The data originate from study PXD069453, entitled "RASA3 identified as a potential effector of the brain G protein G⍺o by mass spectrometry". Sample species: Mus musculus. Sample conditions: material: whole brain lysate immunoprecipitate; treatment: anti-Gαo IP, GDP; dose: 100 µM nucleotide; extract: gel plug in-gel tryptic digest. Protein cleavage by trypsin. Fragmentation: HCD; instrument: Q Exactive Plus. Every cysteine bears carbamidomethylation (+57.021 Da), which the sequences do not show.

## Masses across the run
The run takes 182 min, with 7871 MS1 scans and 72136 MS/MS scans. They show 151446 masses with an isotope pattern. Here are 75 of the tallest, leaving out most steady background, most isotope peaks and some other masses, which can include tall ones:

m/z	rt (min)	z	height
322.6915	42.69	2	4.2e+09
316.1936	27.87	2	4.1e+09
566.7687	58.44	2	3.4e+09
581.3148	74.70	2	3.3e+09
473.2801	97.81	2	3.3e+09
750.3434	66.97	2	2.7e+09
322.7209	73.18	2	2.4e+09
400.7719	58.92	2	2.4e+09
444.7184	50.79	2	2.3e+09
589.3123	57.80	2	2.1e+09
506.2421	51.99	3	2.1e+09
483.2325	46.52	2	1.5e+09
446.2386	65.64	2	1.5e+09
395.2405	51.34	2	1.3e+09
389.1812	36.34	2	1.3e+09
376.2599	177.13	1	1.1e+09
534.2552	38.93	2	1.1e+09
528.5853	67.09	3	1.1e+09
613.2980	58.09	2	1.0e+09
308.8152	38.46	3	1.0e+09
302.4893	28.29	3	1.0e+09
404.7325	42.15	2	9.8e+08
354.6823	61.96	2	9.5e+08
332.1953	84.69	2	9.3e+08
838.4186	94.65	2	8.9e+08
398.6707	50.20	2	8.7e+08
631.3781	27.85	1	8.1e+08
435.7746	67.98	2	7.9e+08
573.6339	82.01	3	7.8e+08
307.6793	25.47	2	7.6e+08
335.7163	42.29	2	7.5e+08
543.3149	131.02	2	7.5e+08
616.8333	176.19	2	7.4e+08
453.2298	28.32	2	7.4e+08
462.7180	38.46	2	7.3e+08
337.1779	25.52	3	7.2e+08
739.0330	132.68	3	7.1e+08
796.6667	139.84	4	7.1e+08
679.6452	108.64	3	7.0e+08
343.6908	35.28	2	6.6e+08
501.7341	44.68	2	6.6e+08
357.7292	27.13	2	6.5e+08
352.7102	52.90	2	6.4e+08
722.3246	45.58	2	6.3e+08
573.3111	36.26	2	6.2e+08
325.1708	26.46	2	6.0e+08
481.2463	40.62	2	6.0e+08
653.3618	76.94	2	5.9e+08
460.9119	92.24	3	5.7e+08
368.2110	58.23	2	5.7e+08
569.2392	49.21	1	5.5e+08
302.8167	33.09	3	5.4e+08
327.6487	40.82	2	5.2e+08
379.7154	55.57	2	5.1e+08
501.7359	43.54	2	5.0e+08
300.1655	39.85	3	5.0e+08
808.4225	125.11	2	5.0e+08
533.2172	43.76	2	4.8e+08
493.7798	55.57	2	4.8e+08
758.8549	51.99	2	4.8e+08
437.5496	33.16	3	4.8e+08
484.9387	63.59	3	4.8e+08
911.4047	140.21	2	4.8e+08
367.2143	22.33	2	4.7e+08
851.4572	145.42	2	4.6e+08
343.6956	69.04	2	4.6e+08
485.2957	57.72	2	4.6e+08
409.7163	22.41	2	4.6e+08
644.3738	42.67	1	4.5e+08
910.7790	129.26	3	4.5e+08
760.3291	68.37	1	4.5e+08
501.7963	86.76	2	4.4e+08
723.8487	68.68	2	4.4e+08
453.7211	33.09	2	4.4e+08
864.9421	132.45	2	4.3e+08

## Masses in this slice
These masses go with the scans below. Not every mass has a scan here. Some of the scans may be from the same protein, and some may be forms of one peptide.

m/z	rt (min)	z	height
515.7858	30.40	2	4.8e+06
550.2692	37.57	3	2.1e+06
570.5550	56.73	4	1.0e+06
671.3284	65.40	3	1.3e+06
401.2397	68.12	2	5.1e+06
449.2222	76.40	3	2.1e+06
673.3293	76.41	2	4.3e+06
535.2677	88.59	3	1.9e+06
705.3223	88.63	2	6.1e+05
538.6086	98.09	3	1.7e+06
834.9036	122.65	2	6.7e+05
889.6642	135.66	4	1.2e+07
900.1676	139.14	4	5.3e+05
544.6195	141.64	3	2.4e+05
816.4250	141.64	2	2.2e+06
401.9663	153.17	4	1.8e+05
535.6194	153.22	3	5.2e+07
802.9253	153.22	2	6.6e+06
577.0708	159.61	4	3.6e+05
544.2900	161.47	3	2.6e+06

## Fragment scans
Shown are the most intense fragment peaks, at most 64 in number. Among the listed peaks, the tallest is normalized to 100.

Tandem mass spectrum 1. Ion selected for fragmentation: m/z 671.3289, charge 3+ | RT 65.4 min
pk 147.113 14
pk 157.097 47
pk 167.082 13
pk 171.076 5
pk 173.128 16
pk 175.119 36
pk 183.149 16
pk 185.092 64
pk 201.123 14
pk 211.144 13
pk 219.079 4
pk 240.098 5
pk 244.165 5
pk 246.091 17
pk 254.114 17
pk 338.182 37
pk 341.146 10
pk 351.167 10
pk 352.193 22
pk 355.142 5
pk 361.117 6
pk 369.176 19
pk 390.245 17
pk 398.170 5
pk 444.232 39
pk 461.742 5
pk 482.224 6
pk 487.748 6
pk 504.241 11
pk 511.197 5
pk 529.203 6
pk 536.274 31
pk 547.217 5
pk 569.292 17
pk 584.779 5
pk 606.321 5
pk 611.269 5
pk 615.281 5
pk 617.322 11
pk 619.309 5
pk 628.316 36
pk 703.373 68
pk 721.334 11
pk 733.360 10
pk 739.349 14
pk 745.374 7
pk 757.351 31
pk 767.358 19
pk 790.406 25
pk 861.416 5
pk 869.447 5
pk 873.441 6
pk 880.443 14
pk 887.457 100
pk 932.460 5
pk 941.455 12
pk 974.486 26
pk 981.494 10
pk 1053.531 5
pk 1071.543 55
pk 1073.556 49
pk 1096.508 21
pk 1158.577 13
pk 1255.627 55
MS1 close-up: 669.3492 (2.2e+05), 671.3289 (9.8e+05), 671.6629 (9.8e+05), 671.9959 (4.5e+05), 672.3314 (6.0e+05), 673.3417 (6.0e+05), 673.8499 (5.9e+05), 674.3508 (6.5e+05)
Candidate peptides: {"MGPSSSPIPSPSPSPTDSKR": "99%"}
From: Protein kinase C gamma type (Prkcg, P63318)
Peak labels: 157.10 = int PS-CO, 167.08 = int PS-H2O, 175.12 = y1, 183.15 = int PI-CO, 185.09 = int PS, 211.14 = int PI, 352.19 = y6++, 355.14 = b4-H2O, 369.18 = int PSPS, 390.25 = y3, 444.23 = y8++, 487.75 = y9++, 529.20 = b6-H2O, 536.27 = y10++, 547.22 = b6, 569.29 = int PSSSPI, 606.32 = y5, 619.31 = y12-H2O++, 628.32 = y12++, 703.37 = y6, 739.35 = b8-H2O, 757.35 = b8, 790.41 = y7, 869.45 = y8-H2O, 887.46 = y8, 932.46 = y19-NH3++, 974.49 = y9, 1053.53 = y10-H2O, 1071.54 = y10, 1158.58 = y11, 1255.63 = y12

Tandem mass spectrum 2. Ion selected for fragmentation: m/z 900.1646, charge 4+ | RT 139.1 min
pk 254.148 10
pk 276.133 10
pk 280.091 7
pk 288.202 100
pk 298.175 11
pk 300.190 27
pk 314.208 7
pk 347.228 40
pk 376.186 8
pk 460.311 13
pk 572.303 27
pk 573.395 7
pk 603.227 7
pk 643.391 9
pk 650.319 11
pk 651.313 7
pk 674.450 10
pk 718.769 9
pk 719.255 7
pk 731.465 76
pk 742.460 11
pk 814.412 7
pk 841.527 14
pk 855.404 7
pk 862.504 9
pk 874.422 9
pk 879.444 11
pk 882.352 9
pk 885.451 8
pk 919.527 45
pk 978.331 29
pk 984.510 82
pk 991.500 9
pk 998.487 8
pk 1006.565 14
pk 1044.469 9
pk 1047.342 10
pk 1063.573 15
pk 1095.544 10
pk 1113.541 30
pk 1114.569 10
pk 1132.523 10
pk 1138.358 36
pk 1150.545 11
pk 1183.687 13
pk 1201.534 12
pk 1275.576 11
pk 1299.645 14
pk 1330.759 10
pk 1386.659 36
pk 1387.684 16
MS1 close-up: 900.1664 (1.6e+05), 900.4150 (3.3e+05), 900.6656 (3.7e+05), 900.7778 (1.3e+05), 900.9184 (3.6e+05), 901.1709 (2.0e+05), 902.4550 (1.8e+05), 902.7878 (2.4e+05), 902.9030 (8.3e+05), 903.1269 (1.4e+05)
Candidate peptides: {"[Acetyl]-KECENCDCLQGFQLTHSLGGGTGSGMGTLLISK": "35%"}
From: Tubulin beta-3 chain (Tubb3, Q9ERD7), if the peptide is right
Peak labels: 314.21 = int LIS, 347.23 = y3, 460.31 = y4, 573.40 = y5, 674.45 = y6, 718.77 = b11++, 731.47 = y7, 862.50 = y8, 919.53 = y9, 978.33 = b7, 1006.57 = y10, 1063.57 = y11, 1138.36 = b8

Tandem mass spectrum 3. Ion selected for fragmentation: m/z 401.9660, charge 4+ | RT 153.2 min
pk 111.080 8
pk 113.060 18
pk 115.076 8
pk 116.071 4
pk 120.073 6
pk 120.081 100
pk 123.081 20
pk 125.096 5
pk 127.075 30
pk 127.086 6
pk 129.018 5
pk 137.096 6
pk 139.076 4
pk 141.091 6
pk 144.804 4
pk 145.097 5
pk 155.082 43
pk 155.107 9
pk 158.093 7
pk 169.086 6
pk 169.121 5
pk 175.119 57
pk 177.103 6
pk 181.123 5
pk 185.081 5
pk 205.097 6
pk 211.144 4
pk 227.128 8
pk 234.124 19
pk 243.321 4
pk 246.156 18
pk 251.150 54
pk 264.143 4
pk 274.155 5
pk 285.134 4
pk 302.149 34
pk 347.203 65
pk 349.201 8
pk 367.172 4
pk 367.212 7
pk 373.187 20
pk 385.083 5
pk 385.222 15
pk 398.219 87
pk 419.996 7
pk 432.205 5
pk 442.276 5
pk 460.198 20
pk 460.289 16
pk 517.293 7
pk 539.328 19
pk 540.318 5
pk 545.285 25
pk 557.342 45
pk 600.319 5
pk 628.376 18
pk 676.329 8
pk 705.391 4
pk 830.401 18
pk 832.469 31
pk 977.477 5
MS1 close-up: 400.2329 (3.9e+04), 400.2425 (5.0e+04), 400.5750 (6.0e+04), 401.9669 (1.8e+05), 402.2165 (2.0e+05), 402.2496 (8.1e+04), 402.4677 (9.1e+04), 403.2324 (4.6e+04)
Candidate peptides: {"LHFFMPGFAPLTAR": "99%"}
From: Tubulin beta-3 chain (Tubb3, Q9ERD7) (or a close relative)
Peak labels: 120.08 = imm(F), 127.09 = int PG-CO, 155.08 = int PG, 158.09 = y1-NH3, 175.12 = y1, 177.10 = int GF-CO, 205.10 = int GF, 211.14 = int PL, 246.16 = y2, 251.15 = b2, 264.14 = b4-H2O++, 285.13 = int HF, 302.15 = int PGF, 347.20 = y3, 373.19 = int PGFA, 398.22 = b3, 432.21 = int HFF, 442.28 = y4-H2O, 460.29 = y4, 517.29 = a4, 539.33 = y5-H2O, 540.32 = y5-NH3, 545.29 = b4, 557.34 = y5, 628.38 = y6, 676.33 = b5, 830.40 = b7, 832.47 = y8, 977.48 = b8

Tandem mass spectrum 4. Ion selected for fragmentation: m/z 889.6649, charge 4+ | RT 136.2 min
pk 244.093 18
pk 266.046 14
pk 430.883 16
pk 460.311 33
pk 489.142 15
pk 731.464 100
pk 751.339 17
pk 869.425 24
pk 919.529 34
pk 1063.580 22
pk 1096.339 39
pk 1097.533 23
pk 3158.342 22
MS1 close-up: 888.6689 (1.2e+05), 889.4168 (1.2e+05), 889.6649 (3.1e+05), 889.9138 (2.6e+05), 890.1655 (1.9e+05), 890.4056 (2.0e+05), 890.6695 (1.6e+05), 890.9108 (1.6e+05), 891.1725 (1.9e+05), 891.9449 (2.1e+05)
Candidate peptides: {"KECENCDCLQGFQLTHSLGGGTGSGMGTLLISK": "60%"}
From: Tubulin beta-3 chain (Tubb3, Q9ERD7), if the peptide is right
Peak labels: 244.09 = int EN, 460.31 = y4, 731.46 = y7, 919.53 = y9, 1063.58 = y11, 1096.34 = b8

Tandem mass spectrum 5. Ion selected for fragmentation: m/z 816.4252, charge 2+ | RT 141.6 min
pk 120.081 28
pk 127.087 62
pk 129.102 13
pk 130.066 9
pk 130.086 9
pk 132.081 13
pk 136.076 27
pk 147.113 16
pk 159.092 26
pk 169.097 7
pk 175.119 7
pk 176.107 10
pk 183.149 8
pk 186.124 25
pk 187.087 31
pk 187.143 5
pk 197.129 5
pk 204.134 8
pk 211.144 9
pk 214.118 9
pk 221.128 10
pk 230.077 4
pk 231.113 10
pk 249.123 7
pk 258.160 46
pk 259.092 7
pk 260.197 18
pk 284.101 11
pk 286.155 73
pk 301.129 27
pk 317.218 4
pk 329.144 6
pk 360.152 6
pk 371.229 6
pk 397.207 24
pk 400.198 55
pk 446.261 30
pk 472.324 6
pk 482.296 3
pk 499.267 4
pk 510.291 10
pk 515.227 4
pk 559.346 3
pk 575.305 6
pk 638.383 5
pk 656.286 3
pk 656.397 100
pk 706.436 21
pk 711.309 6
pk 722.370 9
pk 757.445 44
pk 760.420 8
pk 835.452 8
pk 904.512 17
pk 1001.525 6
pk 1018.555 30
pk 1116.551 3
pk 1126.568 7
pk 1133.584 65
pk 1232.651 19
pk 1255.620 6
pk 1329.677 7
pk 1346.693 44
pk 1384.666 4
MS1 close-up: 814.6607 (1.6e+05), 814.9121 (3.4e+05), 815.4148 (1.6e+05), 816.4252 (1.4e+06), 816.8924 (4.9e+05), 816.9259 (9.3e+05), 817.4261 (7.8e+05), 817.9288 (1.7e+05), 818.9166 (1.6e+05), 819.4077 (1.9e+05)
Candidate peptides: {"VWNVDNFTPIGEIK": "99%"}
From: Kinesin-like protein KIF21B (Kif21b, Q9QXL1)
Peak labels: 120.08 = imm(F), 129.10 = y1-H2O, 130.09 = y1-NH3, 147.11 = y1, 159.09 = imm(W), 183.15 = int PI-CO, 186.12 = int NV-CO, 211.14 = int PI, 214.12 = int NV, 230.08 = int DN, 258.16 = a2, 260.20 = y2, 286.16 = b2, 301.13 = int WN, 329.14 = int NVD, 371.23 = y3-H2O, 397.21 = int PIGE, 400.20 = b3, 446.26 = y4, 499.27 = b4, 510.29 = int PIGEI, 515.23 = int WNVD, 559.35 = y5, 638.38 = y6-H2O, 656.40 = y6, 711.31 = b6-NH3, 757.45 = y7, 904.51 = y8, 1001.53 = y9-NH3, 1018.56 = y9, 1116.55 = y10-NH3, 1133.58 = y10, 1232.65 = y11, 1329.68 = y12-NH3, 1346.69 = y12
Likely interfering peptide: FTEEYQLFEELGK [z=2] - 204.13 = y2, 249.12 = b2, 317.22 = y3, 575.31 = y5, 722.37 = y6, 835.45 = y7, 1255.62 = y10, 1384.67 = y11

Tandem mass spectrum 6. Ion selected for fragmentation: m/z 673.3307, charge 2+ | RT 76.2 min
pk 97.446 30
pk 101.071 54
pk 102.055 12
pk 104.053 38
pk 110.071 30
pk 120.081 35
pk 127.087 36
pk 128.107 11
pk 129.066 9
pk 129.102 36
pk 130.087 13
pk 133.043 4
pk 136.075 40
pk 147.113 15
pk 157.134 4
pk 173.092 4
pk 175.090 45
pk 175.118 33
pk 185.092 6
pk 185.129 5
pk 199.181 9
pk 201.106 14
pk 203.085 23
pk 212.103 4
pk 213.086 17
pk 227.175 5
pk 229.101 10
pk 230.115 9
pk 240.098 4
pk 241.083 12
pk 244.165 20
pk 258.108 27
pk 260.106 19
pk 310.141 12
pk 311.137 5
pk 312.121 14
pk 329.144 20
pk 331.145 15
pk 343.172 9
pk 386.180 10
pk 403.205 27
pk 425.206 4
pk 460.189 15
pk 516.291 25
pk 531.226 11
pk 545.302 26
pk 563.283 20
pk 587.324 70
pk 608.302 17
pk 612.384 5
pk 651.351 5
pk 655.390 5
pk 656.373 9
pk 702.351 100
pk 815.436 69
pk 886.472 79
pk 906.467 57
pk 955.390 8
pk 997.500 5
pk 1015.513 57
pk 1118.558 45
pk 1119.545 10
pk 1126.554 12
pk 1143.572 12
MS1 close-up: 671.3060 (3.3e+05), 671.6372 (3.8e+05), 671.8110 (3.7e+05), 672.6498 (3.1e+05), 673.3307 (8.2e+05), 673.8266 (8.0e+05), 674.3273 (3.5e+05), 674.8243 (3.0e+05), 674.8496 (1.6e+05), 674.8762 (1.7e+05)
Candidate peptides: {"AMQEAIDAINNR": "99%"}
From: Kinesin-like protein KIF21B (Kif21b, Q9QXL1)
Peak labels: 101.07 = imm(Q), 102.06 = imm(E), 104.05 = imm(M), 157.13 = int AI-CO, 175.09 = a2, 175.12 = y1, 185.13 = int AI, 203.09 = b2, 230.12 = int QE-CO, 240.10 = int QE-H2O, 258.11 = int QE, 260.11 = int MQ, 311.14 = int QEA-H2O, 329.14 = int QEA, 331.15 = b3, 386.18 = y3-NH3, 403.21 = y3, 460.19 = b4, 516.29 = y4, 531.23 = b5, 563.28 = y10-H2O++, 587.32 = y5, 702.35 = y6, 815.44 = y7, 886.47 = y8, 997.50 = y9-H2O, 1015.51 = y9, 1126.55 = y10-NH3, 1143.57 = y10

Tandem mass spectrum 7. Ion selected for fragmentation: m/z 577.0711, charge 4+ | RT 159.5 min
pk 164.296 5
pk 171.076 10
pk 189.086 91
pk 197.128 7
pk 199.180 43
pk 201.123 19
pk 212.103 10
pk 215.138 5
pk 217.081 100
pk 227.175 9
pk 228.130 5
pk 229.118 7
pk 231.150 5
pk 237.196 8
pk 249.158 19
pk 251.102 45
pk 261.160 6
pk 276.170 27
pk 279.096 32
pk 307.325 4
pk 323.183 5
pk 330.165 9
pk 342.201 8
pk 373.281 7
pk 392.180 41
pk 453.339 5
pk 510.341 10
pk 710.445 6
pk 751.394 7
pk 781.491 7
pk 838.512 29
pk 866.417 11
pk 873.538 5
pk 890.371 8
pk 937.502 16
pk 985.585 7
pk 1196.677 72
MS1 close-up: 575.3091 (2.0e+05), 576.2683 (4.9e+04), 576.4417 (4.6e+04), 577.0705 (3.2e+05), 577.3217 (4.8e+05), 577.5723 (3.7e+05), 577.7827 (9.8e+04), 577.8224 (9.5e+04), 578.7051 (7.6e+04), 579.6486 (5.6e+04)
Candidate peptides: {"SEILDYLFKPNFGASLHILK": "90%"}
From: Galactocerebrosidase (Galc, P54818)
Peak labels: 189.09 = a2, 199.18 = int IL-CO, 201.12 = int SL, 212.10 = int PN, 217.08 = b2, 227.18 = int IL, 229.12 = int LD, 251.10 = int DY-CO, 261.16 = int LF, 276.17 = int FK, 279.10 = int DY, 330.17 = b3, 342.20 = int ILD, 373.28 = y3, 392.18 = int LDY, 510.34 = y4, 710.45 = y6, 781.49 = y7, 838.51 = y8, 985.59 = y9, 1196.68 = y11

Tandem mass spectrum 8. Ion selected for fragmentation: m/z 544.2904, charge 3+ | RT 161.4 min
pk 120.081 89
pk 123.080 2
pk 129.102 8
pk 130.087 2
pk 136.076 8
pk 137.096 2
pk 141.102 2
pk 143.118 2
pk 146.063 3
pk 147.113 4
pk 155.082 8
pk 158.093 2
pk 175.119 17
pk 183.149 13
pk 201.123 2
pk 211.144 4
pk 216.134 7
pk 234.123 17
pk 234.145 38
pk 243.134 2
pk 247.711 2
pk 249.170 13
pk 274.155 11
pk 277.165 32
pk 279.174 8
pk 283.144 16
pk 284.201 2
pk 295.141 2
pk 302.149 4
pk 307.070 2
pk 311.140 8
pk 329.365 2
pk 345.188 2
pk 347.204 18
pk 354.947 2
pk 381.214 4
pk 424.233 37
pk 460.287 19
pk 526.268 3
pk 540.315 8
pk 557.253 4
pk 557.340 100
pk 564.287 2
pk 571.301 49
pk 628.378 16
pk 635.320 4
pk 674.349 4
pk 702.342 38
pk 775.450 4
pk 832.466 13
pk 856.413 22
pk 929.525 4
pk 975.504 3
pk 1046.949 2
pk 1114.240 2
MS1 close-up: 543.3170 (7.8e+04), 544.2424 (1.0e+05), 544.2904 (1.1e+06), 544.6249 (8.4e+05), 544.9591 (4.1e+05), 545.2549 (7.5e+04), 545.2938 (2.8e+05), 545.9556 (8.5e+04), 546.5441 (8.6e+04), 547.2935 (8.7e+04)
Against scan 3, this peptide measures about 26.01 Da heavier. The peaks in common include that scan's y1, y3, y4, y5, y6 and y8. Shifted by that mass: scan 3's b2 to 277.17, b3 to 424.23, b4 to 571.30, b5 to 702.34, b7 to 856.41.
Candidate peptides: {"[Delta:H(2)C(2)]-LHFFMPGFAPLTAR": "90%"}
From: Tubulin beta-3 chain (Tubb3, Q9ERD7) (or a close relative)
Peak labels: 120.08 = imm(F), 155.08 = int PG, 158.09 = y1-NH3, 175.12 = y1, 183.15 = int PL-CO, 211.14 = int PL, 249.17 = a2, 277.17 = b2, 279.17 = y5++, 295.14 = int FF, 302.15 = int PGF, 347.20 = y3, 424.23 = b3, 460.29 = y4, 540.32 = y5-NH3, 557.34 = y5, 571.30 = b4, 628.38 = y6, 674.35 = a5, 702.34 = b5, 775.45 = y7, 832.47 = y8, 856.41 = b7, 929.53 = y9

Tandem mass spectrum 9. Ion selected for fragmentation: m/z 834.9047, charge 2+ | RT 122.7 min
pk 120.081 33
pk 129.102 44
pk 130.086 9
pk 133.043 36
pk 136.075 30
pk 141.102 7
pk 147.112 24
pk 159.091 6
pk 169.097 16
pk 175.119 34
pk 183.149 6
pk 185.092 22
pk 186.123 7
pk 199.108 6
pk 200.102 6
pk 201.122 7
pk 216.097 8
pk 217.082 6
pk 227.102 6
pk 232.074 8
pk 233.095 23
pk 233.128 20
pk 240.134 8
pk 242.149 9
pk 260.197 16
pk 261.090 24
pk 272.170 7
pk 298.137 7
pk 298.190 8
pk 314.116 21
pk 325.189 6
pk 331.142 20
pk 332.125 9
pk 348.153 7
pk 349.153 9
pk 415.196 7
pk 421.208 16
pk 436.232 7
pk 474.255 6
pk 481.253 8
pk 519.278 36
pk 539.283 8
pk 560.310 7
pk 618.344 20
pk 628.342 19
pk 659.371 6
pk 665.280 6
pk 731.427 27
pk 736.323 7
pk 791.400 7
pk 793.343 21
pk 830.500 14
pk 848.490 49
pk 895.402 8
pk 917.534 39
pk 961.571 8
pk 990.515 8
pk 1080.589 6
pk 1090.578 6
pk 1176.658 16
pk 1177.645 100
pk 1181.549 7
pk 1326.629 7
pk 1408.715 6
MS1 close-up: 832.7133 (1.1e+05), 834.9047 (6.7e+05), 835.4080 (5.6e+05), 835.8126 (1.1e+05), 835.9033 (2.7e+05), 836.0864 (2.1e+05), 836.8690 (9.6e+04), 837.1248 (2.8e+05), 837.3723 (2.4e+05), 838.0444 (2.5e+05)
Candidate peptides: {"EMACPYSVLVSGDIK": "99%"}
From: Protein FAM98B (Fam98b, Q80VD1)
Peak labels: 129.10 = y1-H2O, 130.09 = y1-NH3, 133.04 = imm(C(cam)), 136.08 = imm(Y), 147.11 = y1, 232.07 = int AC, 233.10 = a2, 260.20 = y2, 261.09 = b2, 314.12 = b3-H2O, 332.13 = b3, 348.15 = int PYS, 519.28 = y5, 560.31 = int PYSVL, 618.34 = y6, 659.37 = int PYSVLV, 731.43 = y7, 830.50 = y8, 917.53 = y9, 1080.59 = y10, 1177.65 = y11, 1408.72 = y13

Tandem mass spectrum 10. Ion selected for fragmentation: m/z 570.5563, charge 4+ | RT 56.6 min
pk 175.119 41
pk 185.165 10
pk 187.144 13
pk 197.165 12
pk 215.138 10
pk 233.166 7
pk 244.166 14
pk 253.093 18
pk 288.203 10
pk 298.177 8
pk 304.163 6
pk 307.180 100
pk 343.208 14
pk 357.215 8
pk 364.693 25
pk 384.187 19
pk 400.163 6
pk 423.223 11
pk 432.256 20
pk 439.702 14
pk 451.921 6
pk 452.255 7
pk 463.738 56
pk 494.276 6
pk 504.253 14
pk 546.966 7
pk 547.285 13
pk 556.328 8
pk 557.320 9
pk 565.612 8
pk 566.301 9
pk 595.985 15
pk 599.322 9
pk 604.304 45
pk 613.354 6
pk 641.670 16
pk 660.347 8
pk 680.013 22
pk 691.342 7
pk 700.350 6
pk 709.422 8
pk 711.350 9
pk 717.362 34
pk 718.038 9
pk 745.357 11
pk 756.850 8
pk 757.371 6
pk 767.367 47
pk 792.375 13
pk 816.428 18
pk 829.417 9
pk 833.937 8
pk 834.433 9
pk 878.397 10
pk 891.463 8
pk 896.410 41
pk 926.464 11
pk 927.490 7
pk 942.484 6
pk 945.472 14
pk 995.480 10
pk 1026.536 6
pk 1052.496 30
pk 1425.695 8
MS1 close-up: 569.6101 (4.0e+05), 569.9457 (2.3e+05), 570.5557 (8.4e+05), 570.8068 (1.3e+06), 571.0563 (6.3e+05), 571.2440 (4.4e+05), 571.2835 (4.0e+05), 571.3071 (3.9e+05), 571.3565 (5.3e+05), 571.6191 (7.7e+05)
Candidate peptides: {"KIDHFLGDRPTATVN[Deamidated]GGRPAR": "99%"}
From: Kinesin-like protein KIF21B (Kif21b, Q9QXL1)
Peak labels: 175.12 = y1, 307.18 = y6++, 343.21 = y3, 357.22 = b3, 364.69 = y7++, 400.16 = int DHF, 451.92 = y13+++, 452.26 = y13+++ isotope, 463.74 = b8++, 494.28 = b4, 546.97 = y16+++, 556.33 = y5, 566.30 = prec-NH3++++, 595.99 = y17+++, 599.32 = y12++, 613.35 = y6, 641.67 = y18+++, 680.01 = y19+++, 711.35 = y7-NH3, 833.94 = b15++, 834.43 = b15++ isotope, 926.46 = b8

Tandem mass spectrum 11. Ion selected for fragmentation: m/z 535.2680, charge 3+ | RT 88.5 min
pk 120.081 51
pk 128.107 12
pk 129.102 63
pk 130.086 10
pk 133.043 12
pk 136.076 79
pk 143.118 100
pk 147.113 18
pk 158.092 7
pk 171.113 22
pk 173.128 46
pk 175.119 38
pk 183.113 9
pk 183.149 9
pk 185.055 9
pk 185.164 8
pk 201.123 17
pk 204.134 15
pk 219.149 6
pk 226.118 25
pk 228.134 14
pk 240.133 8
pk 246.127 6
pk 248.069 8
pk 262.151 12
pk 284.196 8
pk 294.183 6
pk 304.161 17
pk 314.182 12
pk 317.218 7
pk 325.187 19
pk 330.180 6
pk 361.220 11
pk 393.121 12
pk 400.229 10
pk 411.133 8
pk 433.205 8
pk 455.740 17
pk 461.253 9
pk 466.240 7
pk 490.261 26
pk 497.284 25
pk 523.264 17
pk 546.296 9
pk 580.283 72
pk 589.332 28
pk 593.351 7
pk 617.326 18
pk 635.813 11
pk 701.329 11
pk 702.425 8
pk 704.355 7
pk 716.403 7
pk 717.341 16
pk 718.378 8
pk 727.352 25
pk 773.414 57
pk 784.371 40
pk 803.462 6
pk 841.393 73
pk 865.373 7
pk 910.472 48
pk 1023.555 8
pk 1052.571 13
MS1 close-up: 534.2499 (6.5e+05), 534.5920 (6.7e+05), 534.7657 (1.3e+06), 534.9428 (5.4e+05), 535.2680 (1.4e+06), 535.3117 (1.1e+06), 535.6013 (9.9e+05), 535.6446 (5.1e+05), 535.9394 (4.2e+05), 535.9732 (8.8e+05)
Candidate peptides: {"GIYSCIHGVAIEER": "99%"}
From: Glutamate receptor ionotropic, NMDA 2B (Grin2b, Q01097)
Peak labels: 133.04 = imm(C(cam)), 136.08 = imm(Y), 143.12 = a2, 158.09 = y1-NH3, 171.11 = b2, 175.12 = y1, 228.13 = int GVA, 284.20 = int VAI, 304.16 = y2, 393.12 = int YSC-H2O, 411.13 = int YSC, 433.21 = y3, 455.74 = y8++, 617.33 = y5, 635.81 = y11++, 717.34 = y12++, 773.41 = y7, 910.47 = y8, 1023.56 = y9

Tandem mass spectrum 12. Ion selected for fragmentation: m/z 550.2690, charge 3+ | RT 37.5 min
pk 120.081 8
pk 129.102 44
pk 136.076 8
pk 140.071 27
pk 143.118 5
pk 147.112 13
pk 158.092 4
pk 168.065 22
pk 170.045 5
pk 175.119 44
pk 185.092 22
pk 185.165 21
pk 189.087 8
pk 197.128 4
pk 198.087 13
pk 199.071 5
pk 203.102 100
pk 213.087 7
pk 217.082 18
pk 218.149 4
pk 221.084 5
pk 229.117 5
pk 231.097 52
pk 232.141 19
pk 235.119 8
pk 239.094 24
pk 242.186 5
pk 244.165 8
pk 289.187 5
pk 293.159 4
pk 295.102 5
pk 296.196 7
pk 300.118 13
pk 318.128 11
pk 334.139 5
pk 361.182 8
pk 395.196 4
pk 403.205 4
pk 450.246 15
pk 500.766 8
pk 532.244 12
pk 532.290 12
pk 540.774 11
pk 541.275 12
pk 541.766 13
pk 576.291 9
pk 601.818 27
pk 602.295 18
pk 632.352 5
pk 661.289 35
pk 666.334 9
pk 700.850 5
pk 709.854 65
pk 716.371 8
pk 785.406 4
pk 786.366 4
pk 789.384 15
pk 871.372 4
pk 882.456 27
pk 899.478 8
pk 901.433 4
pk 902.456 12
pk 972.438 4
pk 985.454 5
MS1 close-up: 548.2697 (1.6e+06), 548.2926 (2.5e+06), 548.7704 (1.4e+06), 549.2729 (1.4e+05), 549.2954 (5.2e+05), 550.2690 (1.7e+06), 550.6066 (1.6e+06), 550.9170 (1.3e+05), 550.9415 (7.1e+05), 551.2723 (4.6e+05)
Candidate peptides: {"TESETTTPGGRPPYR": "99%"}
From: Signal-induced proliferation-associated 1-like protein 3 (Sipa1l3, G3X9J0)
Peak labels: 136.08 = imm(Y), 158.09 = y1-NH3, 175.12 = y1, 189.09 = int ES-CO, 199.07 = int ES-H2O, 203.10 = a2, 213.09 = b2-H2O, 217.08 = int ES, 231.10 = b2, 300.12 = b3-H2O, 318.13 = b3, 450.25 = y8++, 500.77 = y9++, 532.29 = y4, 601.82 = y11++, 666.33 = y12++, 700.85 = y13-H2O++, 709.85 = y13++, 785.41 = y7-NH3, 882.46 = y8-NH3, 899.48 = y8

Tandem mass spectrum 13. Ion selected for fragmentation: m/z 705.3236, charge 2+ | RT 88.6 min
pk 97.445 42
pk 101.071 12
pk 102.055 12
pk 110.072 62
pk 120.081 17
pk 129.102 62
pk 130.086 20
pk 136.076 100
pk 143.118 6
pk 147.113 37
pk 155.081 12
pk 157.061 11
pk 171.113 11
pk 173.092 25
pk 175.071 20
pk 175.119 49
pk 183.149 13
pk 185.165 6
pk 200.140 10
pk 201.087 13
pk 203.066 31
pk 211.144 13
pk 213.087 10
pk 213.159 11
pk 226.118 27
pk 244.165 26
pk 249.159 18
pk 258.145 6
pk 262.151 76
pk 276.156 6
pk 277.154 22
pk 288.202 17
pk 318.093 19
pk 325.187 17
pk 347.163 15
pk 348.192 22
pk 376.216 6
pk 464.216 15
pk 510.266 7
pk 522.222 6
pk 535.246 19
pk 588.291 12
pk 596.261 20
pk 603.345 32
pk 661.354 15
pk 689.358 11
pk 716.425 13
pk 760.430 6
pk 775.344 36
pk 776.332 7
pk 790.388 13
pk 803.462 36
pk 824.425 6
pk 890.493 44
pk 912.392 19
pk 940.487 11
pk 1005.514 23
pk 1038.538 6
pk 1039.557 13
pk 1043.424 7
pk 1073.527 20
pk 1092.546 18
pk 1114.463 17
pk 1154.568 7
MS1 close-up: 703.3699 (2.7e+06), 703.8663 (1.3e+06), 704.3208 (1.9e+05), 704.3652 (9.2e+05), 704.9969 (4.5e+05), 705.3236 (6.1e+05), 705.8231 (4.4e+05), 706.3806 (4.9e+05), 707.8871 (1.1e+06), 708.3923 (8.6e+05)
Candidate peptides: {"SDDSDSSLSEVLR": "99%"}
From: Kinesin-like protein KIF21B (Kif21b, Q9QXL1)
Peak labels: 102.06 = imm(E), 175.07 = a2, 175.12 = y1, 203.07 = b2, 288.20 = y2, 318.09 = b3, 603.35 = y5, 716.43 = y6, 803.46 = y7, 890.49 = y8, 1005.51 = y9, 1092.55 = y10

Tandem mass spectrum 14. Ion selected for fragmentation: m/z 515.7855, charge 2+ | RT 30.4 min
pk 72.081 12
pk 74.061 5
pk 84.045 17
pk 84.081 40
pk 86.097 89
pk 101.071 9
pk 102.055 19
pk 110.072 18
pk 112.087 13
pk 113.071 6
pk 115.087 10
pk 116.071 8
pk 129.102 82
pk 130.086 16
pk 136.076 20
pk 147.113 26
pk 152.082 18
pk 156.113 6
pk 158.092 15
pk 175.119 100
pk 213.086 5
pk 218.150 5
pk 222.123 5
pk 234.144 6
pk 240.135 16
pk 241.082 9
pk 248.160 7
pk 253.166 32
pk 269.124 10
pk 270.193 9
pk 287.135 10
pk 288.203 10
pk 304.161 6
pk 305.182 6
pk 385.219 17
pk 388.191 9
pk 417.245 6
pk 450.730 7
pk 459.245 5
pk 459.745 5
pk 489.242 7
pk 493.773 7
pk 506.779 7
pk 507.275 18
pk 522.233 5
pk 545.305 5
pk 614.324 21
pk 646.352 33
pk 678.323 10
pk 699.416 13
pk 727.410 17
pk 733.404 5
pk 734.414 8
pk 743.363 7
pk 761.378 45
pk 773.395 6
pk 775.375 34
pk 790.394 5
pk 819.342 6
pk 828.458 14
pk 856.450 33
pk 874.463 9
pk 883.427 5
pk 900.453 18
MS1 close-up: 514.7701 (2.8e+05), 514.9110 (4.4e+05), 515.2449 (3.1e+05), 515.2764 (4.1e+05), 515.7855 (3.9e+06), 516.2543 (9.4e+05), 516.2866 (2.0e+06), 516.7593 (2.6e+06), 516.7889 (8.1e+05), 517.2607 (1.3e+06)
Candidate peptides: {"IRDTQLER": "99%"}
From: Kinesin-like protein KIF21B (Kif21b, Q9QXL1) (or a close relative)
Peak labels: 74.06 = imm(T), 84.05 = imm(E-H2O), 86.10 = imm(L/I), 101.07 = imm(Q), 102.06 = imm(E), 112.09 = imm(R-NH3), 158.09 = y1-NH3, 175.12 = y1, 253.17 = b2-NH3, 270.19 = b2, 287.14 = y2-NH3, 304.16 = y2, 385.22 = b3, 417.25 = y3, 450.73 = y7-NH3++, 459.25 = y7++, 459.75 = y7++ isotope, 506.78 = prec-H2O++, 507.28 = prec-NH3++, 545.31 = y4, 614.32 = b5, 646.35 = y5, 699.42 = a6, 727.41 = b6, 743.36 = y6-H2O, 761.38 = y6, 828.46 = a7, 856.45 = b7, 900.45 = y7-NH3

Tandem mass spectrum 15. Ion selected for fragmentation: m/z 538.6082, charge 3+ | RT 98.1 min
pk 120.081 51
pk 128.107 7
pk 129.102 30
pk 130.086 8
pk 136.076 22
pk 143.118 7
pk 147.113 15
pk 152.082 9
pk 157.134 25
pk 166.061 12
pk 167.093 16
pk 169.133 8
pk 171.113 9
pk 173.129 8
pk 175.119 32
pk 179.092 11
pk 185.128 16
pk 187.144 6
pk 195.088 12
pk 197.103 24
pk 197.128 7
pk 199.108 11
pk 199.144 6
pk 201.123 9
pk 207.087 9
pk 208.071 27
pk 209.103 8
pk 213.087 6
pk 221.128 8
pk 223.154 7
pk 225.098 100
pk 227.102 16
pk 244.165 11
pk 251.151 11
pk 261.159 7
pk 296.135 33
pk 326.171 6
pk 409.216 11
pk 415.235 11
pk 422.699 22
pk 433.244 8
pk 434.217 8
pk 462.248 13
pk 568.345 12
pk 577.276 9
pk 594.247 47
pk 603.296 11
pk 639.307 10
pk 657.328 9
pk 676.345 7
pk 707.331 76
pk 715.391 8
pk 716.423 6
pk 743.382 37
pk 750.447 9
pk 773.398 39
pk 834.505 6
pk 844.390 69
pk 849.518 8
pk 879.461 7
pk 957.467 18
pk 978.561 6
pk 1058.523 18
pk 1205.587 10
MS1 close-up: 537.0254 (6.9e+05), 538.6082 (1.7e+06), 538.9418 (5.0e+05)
Candidate peptides: {"SHAIFTIHLCQMR": "99%"}
From: Kinesin-like protein KIF21B (Kif21b, Q9QXL1)
Peak labels: 120.08 = imm(F), 157.13 = int AI-CO, 175.12 = y1, 185.13 = int AI, 197.10 = a2, 207.09 = b2-H2O, 209.10 = int HA, 223.15 = int IH-CO, 225.10 = b2, 251.15 = int IH, 261.16 = int IF, 296.14 = b3, 409.22 = b4, 422.70 = y6++, 433.24 = int AIFT, 434.22 = y3, 594.25 = y4, 603.30 = y9++, 657.33 = b6, 707.33 = y5, 844.39 = y6, 957.47 = y7, 1058.52 = y8, 1205.59 = y9

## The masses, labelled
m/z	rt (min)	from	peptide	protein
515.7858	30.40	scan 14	IRDTQLER	Kif21b (or a close relative)
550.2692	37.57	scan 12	TESETTTPGGRPPYR	Sipa1l3
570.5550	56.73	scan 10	KIDHFLGDRPTATVN[Deamidated]GGRPAR	Kif21b
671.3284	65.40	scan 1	MGPSSSPIPSPSPSPTDSKR	Prkcg
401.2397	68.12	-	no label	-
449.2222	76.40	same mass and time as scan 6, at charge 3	AMQEAIDAINNR	Kif21b
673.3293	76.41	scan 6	AMQEAIDAINNR	Kif21b
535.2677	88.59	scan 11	GIYSCIHGVAIEER	Grin2b
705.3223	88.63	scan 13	SDDSDSSLSEVLR	Kif21b
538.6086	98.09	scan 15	SHAIFTIHLCQMR	Kif21b
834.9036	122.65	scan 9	EMACPYSVLVSGDIK	Fam98b
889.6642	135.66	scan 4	KECENCDCLQGFQLTHSLGGGTGSGMGTLLISK (uncertain)	Tubb3, if the peptide is right
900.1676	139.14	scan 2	[Acetyl]-KECENCDCLQGFQLTHSLGGGTGSGMGTLLISK (only a guess)	Tubb3, if the peptide is right
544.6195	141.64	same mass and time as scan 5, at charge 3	VWNVDNFTPIGEIK	Kif21b
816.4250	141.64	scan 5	VWNVDNFTPIGEIK	Kif21b
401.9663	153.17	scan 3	LHFFMPGFAPLTAR	Tubb3 (or a close relative)
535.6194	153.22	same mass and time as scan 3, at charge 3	LHFFMPGFAPLTAR	Tubb3 (or a close relative)
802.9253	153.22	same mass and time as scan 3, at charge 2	LHFFMPGFAPLTAR	Tubb3 (or a close relative)
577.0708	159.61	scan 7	SEILDYLFKPNFGASLHILK	Galc
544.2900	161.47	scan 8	[Delta:H(2)C(2)]-LHFFMPGFAPLTAR	Tubb3 (or a close relative)

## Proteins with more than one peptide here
- Scans 5, 6, 10, 13, 14 and 15: 6 peptides of Kinesin-like protein KIF21B (Kif21b, Q9QXL1). These scans cover residues 225-237, 441-452, 679-686, 877-897, 1271-1283 and 1573-1586 of its 1668 residues. 1 of the peptides could also come from a close relative.